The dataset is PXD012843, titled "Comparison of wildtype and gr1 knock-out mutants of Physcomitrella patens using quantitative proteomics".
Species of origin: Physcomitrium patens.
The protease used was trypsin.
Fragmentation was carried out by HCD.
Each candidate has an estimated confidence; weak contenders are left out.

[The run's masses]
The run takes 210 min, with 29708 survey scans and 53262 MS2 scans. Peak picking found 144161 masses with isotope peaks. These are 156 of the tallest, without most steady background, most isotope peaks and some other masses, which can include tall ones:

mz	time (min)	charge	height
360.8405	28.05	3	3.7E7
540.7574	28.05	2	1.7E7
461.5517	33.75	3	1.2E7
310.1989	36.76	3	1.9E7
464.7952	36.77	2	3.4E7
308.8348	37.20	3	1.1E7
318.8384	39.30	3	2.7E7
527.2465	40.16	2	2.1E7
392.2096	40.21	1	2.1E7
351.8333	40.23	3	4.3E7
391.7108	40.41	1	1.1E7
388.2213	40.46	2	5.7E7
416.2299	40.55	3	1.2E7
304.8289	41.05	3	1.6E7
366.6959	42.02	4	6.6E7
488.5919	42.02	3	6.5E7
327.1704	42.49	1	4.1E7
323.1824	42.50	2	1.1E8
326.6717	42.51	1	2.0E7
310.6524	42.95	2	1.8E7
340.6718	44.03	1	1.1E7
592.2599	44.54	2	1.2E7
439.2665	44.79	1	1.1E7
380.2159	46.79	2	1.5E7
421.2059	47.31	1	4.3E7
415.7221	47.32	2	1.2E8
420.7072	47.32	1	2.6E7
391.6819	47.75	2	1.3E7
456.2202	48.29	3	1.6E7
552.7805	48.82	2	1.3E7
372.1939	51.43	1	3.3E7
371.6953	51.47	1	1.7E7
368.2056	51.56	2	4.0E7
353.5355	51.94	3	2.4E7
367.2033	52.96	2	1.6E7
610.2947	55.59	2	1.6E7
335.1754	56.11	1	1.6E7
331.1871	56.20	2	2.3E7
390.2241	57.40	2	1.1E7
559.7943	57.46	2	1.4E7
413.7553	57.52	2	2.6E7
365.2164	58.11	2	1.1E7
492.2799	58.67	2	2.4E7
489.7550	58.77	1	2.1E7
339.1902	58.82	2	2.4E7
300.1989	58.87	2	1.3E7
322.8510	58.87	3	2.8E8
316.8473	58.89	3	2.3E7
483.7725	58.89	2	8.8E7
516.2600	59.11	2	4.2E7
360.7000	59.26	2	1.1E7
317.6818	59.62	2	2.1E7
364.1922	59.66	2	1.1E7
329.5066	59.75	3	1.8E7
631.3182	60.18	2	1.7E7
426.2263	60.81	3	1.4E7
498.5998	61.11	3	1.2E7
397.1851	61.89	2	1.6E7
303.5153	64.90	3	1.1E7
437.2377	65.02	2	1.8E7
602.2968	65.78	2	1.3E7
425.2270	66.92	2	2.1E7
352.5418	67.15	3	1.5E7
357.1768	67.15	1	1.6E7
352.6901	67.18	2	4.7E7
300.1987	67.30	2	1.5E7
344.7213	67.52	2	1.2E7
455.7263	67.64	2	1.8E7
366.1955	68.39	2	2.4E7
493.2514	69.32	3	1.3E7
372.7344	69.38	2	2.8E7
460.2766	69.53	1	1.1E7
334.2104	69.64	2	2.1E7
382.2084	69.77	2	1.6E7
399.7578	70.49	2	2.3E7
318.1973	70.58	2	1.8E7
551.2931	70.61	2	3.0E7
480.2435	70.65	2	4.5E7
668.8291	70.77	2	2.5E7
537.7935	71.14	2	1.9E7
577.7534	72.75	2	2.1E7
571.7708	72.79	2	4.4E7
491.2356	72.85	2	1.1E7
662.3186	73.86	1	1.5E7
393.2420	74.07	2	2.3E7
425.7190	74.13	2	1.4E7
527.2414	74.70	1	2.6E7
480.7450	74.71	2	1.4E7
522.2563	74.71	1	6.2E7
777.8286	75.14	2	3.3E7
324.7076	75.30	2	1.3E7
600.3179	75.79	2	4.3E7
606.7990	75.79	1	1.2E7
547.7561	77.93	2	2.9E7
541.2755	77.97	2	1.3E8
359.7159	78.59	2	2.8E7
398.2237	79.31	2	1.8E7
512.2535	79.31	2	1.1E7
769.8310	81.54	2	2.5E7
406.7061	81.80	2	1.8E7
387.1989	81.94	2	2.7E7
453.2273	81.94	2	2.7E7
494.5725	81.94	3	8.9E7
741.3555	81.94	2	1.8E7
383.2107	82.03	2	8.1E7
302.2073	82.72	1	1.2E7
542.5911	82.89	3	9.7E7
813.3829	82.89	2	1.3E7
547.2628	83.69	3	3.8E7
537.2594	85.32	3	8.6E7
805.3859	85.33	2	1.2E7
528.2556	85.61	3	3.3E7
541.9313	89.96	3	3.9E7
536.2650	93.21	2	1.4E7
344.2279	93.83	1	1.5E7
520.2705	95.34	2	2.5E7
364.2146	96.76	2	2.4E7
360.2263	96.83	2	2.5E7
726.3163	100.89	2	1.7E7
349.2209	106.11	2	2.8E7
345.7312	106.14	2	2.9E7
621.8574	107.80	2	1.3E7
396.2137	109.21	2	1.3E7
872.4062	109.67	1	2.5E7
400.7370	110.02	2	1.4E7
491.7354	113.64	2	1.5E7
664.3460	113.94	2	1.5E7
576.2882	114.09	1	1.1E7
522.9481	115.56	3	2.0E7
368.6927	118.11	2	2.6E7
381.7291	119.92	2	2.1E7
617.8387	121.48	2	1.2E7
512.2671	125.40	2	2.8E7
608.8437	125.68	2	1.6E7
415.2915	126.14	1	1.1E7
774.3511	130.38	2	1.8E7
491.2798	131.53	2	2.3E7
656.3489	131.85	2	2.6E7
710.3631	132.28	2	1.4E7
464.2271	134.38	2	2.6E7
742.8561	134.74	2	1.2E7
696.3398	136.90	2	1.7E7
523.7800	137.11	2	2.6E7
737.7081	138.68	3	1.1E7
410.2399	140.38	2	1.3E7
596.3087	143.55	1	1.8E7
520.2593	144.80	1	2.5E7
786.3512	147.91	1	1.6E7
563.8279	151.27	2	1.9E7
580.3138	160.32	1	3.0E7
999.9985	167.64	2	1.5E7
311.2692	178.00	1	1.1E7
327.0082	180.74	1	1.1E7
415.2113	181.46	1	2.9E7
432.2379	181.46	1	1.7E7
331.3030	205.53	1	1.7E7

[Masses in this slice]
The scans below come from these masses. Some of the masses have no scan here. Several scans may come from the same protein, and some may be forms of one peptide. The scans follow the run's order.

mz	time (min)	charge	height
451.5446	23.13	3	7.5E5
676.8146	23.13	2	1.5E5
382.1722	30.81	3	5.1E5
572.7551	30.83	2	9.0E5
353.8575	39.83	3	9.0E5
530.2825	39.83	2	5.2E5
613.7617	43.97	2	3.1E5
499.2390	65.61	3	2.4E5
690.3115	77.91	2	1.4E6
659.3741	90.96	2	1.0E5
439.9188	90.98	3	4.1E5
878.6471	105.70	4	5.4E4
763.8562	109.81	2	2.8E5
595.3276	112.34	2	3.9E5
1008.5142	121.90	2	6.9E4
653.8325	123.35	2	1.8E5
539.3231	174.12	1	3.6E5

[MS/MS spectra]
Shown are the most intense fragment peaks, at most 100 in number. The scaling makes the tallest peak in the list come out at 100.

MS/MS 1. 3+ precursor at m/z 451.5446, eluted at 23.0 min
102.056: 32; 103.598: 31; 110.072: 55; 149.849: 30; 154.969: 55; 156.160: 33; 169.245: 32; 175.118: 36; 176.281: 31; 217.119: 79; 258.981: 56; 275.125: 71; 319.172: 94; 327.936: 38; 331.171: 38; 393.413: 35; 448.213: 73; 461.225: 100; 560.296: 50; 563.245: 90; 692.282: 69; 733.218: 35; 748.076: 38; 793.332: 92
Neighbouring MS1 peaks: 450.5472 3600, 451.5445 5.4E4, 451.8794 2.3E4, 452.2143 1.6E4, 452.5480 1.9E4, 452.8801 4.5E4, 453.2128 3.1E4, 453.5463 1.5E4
Interpreted peaks:
| m/z | ion |
|---|---|
| 102.056 | Imm-E |
| 110.072 | Imm-H |
| 175.118 | y1 |
| 275.125 | b2 |
| 319.172 | y3 |
| 331.171 | b6^2 |
| 448.213 | y4 |
| 461.225 | b4 |
| 560.296 | b5 |
| 563.245 | y5 |
| 692.282 | y6 |
| 793.332 | y7 |
Possible identities:
1. HHSVVTEDEGSR | 99%

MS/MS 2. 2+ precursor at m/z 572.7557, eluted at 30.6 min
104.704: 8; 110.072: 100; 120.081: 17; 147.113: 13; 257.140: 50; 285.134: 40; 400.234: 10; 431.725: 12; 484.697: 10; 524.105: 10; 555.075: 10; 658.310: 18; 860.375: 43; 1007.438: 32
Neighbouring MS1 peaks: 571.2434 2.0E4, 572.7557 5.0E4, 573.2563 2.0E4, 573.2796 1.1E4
Interpreted peaks:
| m/z | ion |
|---|---|
| 110.072 | Imm-H |
| 120.081 | Imm-F |
| 257.140 | a2 |
| 285.134 | b2 |
| 400.234 | y3 |
| 658.310 | y5 |
| 860.375 | y7 |
| 1007.438 | y8 |
Possible identities:
1. HFSDEEQPR | 99%

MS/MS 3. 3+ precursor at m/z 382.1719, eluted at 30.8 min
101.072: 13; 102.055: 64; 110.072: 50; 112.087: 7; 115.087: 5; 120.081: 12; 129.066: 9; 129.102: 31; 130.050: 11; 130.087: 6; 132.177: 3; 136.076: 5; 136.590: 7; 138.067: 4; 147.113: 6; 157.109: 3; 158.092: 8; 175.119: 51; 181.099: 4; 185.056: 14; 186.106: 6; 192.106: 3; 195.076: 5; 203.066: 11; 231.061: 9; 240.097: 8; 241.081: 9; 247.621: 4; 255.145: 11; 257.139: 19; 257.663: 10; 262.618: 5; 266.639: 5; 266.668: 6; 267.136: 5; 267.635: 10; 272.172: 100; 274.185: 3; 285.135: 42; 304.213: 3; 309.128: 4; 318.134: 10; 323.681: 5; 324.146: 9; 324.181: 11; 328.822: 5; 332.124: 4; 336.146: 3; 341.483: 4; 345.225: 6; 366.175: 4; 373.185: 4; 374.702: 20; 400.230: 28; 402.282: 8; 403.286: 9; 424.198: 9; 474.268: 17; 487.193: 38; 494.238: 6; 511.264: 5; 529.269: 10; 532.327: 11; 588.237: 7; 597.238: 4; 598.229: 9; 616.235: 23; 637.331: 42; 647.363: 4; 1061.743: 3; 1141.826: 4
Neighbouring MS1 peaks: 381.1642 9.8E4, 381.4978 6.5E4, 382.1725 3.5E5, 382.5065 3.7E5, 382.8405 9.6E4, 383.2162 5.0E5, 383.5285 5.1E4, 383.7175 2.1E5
Interpreted peaks:
| m/z | ion |
|---|---|
| 101.072 | Imm-Q |
| 102.055 | Imm-E |
| 110.072 | Imm-H |
| 112.087 | Imm-R-NH3 |
| 120.081 | Imm-F |
| 136.590 | y2^2 |
| 157.109 | y1-H2O |
| 158.092 | y1-NH3 |
| 175.119 | y1 |
| 185.056 | int SD-H2O |
| 192.106 | y3-NH3^2 |
| 203.066 | int SD |
| 255.145 | y2-NH3 |
| 257.139 | a2 |
| 272.172 | y2 |
| 285.135 | b2 |
| 400.230 | y3 |
| 487.193 | b4 |
| 511.264 | y4-H2O |
| 529.269 | y4 |
| 588.237 | a5 |
| 598.229 | b5-H2O |
| 616.235 | b5 |
Possible identities:
1. HFSDEEQPR | 99%

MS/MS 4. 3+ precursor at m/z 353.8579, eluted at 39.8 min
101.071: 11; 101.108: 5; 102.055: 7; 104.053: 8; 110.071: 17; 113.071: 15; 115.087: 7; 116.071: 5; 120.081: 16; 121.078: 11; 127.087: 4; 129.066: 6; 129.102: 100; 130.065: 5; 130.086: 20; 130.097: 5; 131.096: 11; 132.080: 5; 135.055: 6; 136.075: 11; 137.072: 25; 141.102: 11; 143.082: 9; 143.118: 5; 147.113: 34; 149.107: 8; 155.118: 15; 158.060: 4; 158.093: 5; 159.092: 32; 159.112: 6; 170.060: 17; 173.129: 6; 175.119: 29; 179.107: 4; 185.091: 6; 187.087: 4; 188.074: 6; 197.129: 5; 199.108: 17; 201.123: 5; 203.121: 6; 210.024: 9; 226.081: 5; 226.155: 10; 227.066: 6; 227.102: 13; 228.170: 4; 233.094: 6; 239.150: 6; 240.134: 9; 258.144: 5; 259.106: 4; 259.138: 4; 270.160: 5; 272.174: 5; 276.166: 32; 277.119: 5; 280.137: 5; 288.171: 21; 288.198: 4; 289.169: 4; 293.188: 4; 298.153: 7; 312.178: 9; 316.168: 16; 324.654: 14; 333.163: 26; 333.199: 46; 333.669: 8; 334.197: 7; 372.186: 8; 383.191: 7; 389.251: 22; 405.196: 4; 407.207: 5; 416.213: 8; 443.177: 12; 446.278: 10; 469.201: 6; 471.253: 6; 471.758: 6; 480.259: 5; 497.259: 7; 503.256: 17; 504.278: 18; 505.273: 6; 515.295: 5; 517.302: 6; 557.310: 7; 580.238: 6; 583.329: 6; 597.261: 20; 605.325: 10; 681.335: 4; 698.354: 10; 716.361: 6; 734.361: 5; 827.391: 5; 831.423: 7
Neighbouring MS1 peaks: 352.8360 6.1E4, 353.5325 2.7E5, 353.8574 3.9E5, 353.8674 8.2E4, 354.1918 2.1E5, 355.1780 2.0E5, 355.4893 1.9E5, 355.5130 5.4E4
Interpreted peaks:
| m/z | ion |
|---|---|
| 101.071 | Imm-Q |
| 101.108 | a1 |
| 120.081 | b2-H2O^2 |
| 129.102 | y1-H2O |
| 130.086 | y1-NH3 |
| 147.113 | y1 |
| 159.092 | Imm-W |
| 239.150 | b2-H2O |
| 240.134 | b2-NH3 |
| 316.168 | y2-NH3 |
| 333.199 | y2 |
| 372.186 | b3 |
| 446.278 | y3 |
| 469.201 | b4-NH3 |
| 557.310 | y4-NH3 |
| 597.261 | b5-NH3 |
Possible identities:
1. KQDNQIWK | 90%

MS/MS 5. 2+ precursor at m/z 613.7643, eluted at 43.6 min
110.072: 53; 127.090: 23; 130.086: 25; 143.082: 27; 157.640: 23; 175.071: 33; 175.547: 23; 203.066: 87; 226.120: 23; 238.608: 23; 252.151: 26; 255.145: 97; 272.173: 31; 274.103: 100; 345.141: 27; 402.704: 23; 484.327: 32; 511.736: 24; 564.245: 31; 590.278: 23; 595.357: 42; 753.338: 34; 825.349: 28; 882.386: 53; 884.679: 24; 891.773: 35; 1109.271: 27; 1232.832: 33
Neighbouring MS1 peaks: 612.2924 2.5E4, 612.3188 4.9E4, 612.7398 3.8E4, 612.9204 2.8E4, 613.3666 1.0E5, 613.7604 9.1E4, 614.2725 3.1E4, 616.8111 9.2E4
Interpreted peaks:
| m/z | ion |
|---|---|
| 130.086 | y1-NH3 |
| 175.071 | a2 |
| 203.066 | b2 |
| 274.103 | b3 |
| 345.141 | b4 |
| 590.278 | y5 |
| 753.338 | y6 |
| 882.386 | y7 |
Possible identities:
1. SDAAEYAQEDK | 99%

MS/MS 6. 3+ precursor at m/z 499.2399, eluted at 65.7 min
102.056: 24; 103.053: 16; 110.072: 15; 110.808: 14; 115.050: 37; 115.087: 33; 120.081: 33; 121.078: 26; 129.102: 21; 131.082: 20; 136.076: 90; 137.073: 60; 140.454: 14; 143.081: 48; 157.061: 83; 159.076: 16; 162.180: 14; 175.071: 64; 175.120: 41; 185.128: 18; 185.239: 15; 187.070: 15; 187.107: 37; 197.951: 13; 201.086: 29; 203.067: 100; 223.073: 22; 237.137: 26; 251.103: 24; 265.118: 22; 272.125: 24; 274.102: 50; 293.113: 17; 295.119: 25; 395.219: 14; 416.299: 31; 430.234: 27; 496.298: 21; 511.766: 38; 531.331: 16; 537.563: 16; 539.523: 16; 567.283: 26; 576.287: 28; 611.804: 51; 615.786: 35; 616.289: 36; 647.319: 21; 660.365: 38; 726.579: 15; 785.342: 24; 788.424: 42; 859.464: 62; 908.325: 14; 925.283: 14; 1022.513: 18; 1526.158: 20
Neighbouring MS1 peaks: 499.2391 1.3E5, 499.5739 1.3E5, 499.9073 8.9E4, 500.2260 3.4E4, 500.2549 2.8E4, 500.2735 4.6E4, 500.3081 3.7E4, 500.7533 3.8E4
Compared with scan 5, this peptide measures about 269.18 Da heavier. The peaks in common include scan 5's b2 and b3. Moved by the same mass: that scan's y5 to 859.464 (y7 here), y6 to 1022.513 (y8 here).
Interpreted peaks:
| m/z | ion |
|---|---|
| 102.056 | Imm-E |
| 115.087 | int AA-CO |
| 136.076 | Imm-Y |
| 143.081 | int AA |
| 159.076 | int DA-CO |
| 175.071 | a2 |
| 175.120 | y1 |
| 187.070 | int DA |
| 201.086 | int AE |
| 203.067 | b2 |
| 265.118 | int EY-CO |
| 272.125 | int AAE |
| 274.102 | b3 |
| 293.113 | int EY |
| 416.299 | y3 |
| 430.234 | y7^2 |
| 511.766 | y8^2 |
| 531.331 | y4 |
| 567.283 | y9-H2O^2 |
| 576.287 | y9^2 |
| 611.804 | y10^2 |
| 647.319 | y11^2 |
| 660.365 | y5 |
| 788.424 | y6 |
| 859.464 | y7 |
| 1022.513 | y8 |
Possible identities:
1. SDAAEYAQEDKLR | 99%

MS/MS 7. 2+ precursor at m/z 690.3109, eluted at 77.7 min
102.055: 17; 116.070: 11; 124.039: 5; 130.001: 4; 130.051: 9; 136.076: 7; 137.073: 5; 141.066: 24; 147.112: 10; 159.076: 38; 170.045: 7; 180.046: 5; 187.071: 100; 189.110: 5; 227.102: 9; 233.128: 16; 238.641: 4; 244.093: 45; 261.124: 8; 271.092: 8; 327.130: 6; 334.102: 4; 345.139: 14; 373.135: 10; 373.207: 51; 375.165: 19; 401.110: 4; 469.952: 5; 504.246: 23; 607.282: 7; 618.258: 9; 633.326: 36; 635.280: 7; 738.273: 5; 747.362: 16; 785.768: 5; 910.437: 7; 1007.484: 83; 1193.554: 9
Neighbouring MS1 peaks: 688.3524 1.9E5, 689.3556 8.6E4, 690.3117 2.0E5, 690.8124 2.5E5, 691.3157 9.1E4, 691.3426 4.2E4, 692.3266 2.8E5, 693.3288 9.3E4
Interpreted peaks:
| m/z | ion |
|---|---|
| 102.055 | Imm-E |
| 136.076 | Imm-Y |
| 147.112 | y1 |
| 159.076 | a2 |
| 187.071 | b2 |
| 227.102 | int EP |
| 233.128 | int PY-CO |
| 244.093 | b3 |
| 261.124 | int PY |
| 345.139 | a4 |
| 373.135 | b4 |
| 373.207 | y3 |
| 375.165 | int PYN |
| 504.246 | y8^2 |
| 633.326 | y5 |
| 635.280 | int PYNPY |
| 747.362 | y6 |
| 910.437 | y7 |
| 1007.484 | y8 |
| 1193.554 | y10 |
Possible identities:
1. GEGEPYNPYPEK | 99%

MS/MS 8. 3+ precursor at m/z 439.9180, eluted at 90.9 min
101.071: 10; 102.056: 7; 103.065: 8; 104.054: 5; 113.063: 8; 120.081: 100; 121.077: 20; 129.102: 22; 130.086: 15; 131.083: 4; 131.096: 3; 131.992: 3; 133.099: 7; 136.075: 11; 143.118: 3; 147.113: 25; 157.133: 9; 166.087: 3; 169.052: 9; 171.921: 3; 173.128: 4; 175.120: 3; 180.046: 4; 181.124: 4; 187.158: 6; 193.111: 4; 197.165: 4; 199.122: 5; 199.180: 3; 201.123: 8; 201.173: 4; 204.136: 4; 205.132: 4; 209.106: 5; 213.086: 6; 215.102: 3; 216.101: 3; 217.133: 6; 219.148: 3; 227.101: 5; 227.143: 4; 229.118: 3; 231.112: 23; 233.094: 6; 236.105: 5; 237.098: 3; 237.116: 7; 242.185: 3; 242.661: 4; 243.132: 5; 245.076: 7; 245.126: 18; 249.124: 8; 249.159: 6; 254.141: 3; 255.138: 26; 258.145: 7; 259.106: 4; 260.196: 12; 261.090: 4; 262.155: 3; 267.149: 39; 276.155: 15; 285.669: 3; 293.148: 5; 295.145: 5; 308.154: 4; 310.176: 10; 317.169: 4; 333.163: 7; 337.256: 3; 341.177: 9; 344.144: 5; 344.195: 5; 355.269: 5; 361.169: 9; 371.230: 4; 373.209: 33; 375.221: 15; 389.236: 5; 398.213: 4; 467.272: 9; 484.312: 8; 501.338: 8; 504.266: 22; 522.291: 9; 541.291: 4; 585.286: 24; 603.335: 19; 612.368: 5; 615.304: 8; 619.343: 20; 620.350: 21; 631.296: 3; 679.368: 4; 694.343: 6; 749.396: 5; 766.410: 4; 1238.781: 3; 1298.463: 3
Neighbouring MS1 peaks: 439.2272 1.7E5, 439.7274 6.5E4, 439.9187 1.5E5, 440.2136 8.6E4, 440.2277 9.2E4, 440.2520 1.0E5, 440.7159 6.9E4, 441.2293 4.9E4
Interpreted peaks:
| m/z | ion |
|---|---|
| 101.071 | Imm-Q |
| 102.056 | Imm-E |
| 120.081 | Imm-F |
| 129.102 | y1-H2O |
| 130.086 | y1-NH3 |
| 147.113 | y1 |
| 242.185 | b2 |
| 242.661 | b4^2 |
| 258.145 | y2-H2O |
| 276.155 | y2 |
| 310.176 | y5^2 |
| 337.256 | b3-H2O |
| 344.195 | int PFV |
| 355.269 | b3 |
| 375.221 | y3 |
| 484.312 | b4 |
| 522.291 | y4 |
| 612.368 | b5 |
| 619.343 | y5 |
Possible identities:
1. KLLEQSPFVEK | 99%

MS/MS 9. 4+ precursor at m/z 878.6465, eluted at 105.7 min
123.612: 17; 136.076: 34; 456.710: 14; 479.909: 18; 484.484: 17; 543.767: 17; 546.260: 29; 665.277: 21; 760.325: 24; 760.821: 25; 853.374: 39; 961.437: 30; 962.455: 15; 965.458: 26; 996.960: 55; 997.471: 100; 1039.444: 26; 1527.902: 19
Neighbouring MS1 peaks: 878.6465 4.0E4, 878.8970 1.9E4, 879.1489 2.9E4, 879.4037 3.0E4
Interpreted peaks:
| m/z | ion |
|---|---|
| 136.076 | Imm-Y |
| 546.260 | y5 |
| 760.325 | y14^2 |
| 760.821 | y14^2 M+1 |
| 853.374 | y8 |
| 961.437 | b18^2 |
| 996.960 | b19^2 |
| 1039.444 | y10 |
Possible identities:
1. YGSNLEHRPPPM[Oxidation]PVSGDAAPYGYGEGSYGQEGR | 60%
2. something unlisted | 40%

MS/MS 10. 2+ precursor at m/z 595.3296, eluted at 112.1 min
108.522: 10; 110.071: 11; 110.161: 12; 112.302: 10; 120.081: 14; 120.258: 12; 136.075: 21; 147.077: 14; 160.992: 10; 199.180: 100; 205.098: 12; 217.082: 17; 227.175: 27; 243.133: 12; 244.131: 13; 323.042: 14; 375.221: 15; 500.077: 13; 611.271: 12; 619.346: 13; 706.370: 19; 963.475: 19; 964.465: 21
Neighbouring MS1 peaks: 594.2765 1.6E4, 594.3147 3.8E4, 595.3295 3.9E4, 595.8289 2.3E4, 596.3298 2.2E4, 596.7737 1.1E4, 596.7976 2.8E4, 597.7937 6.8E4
Relative to scan 8, the neutral mass is about 128.09 Da lighter. The peaks in common include scan 8's y3 and y5. Moved by the same mass: that scan's b3 to 227.175 (b2 here).
Interpreted peaks:
| m/z | ion |
|---|---|
| 120.081 | Imm-F |
| 199.180 | a2 |
| 227.175 | b2 |
| 243.133 | int LE |
| 375.221 | y3 |
| 619.346 | y5 |
| 706.370 | y6 |
| 963.475 | y8 |
Possible identities:
1. LLEQSPFVEK | 90%

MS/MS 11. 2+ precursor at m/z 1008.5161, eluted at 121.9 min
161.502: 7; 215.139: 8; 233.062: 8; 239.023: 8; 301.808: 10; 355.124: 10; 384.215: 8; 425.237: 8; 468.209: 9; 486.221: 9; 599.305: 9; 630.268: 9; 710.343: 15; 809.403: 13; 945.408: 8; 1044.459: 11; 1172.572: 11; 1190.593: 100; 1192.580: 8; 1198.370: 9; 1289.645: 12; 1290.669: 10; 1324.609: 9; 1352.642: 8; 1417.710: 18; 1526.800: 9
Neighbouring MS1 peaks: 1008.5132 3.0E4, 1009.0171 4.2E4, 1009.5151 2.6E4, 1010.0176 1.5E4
Interpreted peaks:
| m/z | ion |
|---|---|
| 215.139 | a2 |
| 468.209 | b4-H2O |
| 486.221 | b4 |
| 599.305 | b5 |
| 710.343 | b7-NH3 |
| 809.403 | b8-NH3 |
| 1172.572 | y12-H2O |
| 1190.593 | y12 |
| 1417.710 | y15 |
Possible identities:
1. LEENLGAVPAGSTTDSEVVK | 60%
2. something unlisted | 40%

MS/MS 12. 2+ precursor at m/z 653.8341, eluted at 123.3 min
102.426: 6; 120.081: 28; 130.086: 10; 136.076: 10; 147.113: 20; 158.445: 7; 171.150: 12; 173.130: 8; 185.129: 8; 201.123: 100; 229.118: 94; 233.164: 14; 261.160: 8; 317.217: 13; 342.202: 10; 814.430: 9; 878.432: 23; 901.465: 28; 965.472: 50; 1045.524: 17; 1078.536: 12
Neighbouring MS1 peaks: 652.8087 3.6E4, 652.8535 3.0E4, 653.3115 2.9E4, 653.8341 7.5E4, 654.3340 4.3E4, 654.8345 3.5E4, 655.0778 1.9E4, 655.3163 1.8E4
Interpreted peaks:
| m/z | ion |
|---|---|
| 130.086 | y1-NH3 |
| 147.113 | y1 |
| 201.123 | a2 |
| 229.118 | b2 |
| 317.217 | y3 |
| 342.202 | b3 |
| 814.430 | y8-CH4SO |
| 878.432 | y8 |
| 901.465 | y9-CH4SO |
| 965.472 | y9 |
| 1078.536 | y10 |
Possible identities:
1. DLLSGEM[Oxidation]VEAVK | 90%

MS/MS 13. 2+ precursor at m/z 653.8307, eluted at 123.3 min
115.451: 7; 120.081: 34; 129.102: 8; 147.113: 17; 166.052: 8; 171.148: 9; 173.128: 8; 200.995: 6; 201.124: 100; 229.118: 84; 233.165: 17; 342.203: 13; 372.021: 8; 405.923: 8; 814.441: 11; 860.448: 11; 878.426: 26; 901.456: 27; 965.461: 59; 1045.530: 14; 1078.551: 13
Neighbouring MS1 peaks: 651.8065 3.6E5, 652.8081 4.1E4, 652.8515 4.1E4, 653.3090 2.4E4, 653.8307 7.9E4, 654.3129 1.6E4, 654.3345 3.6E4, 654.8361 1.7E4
The same precursor as scan 12 and at about the same time. Shared peaks include scan 12's b2, b3, y1, y8, y9 and y10.
Interpreted peaks:
| m/z | ion |
|---|---|
| 129.102 | y1-H2O |
| 147.113 | y1 |
| 201.124 | a2 |
| 229.118 | b2 |
| 342.203 | b3 |
| 878.426 | y8 |
| 965.461 | y9 |
| 1078.551 | y10 |
Possible identities:
1. DLLSGEM[Oxidation]VEAVK | 90%

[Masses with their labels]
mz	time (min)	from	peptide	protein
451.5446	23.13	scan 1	HHSVVTEDEGSR	Uncharacterized protein (A0A7I4DE27)
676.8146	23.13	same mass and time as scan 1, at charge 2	HHSVVTEDEGSR	Uncharacterized protein (A0A7I4DE27)
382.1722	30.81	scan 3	HFSDEEQPR	Uncharacterized protein (A0A7I4DE27)
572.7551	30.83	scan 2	HFSDEEQPR	Uncharacterized protein (A0A7I4DE27)
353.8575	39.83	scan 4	KQDNQIWK	Uncharacterized protein (A0A7I4DE27)
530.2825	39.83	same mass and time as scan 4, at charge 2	KQDNQIWK	Uncharacterized protein (A0A7I4DE27)
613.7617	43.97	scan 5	SDAAEYAQEDK	Endoplasmin homolog (A9SVT7)
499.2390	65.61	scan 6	SDAAEYAQEDKLR	Endoplasmin homolog (A9SVT7)
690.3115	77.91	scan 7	GEGEPYNPYPEK	Uncharacterized protein (A0A7I4DE27)
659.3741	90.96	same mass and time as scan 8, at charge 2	KLLEQSPFVEK	Endoplasmin homolog (A9SVT7)
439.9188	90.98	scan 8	KLLEQSPFVEK	Endoplasmin homolog (A9SVT7)
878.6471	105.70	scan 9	YGSNLEHRPPPM[Oxidation]PVSGDAAPYGYGEGSYGQEGR (uncertain)	Uncharacterized protein (A0A7I4DE27), if the peptide is right
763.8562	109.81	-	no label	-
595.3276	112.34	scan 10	LLEQSPFVEK	Endoplasmin homolog (A9SVT7)
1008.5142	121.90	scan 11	LEENLGAVPAGSTTDSEVVK (uncertain)	Endoplasmin homolog (A9SVT7), if the peptide is right
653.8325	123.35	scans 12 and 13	DLLSGEM[Oxidation]VEAVK	Endoplasmin homolog (A9SVT7)
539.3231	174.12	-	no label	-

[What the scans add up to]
- Scans 1, 2, 3, 4 and 7: 4 peptides of Uncharacterized protein (LOC112280399, A0A7I4DE27). These scans cover residues 4-15, 28-36, 107-118 and 265-272 of its 293 residues. Scan 9 may belong here too.
- Scans 5, 6, 8, 10, 12 and 13: 5 peptides of Endoplasmin homolog (LOC112291538, A9SVT7). These scans cover residues 265-277, 581-591 and 657-668 of its 849 residues. Scan 11 may belong here too.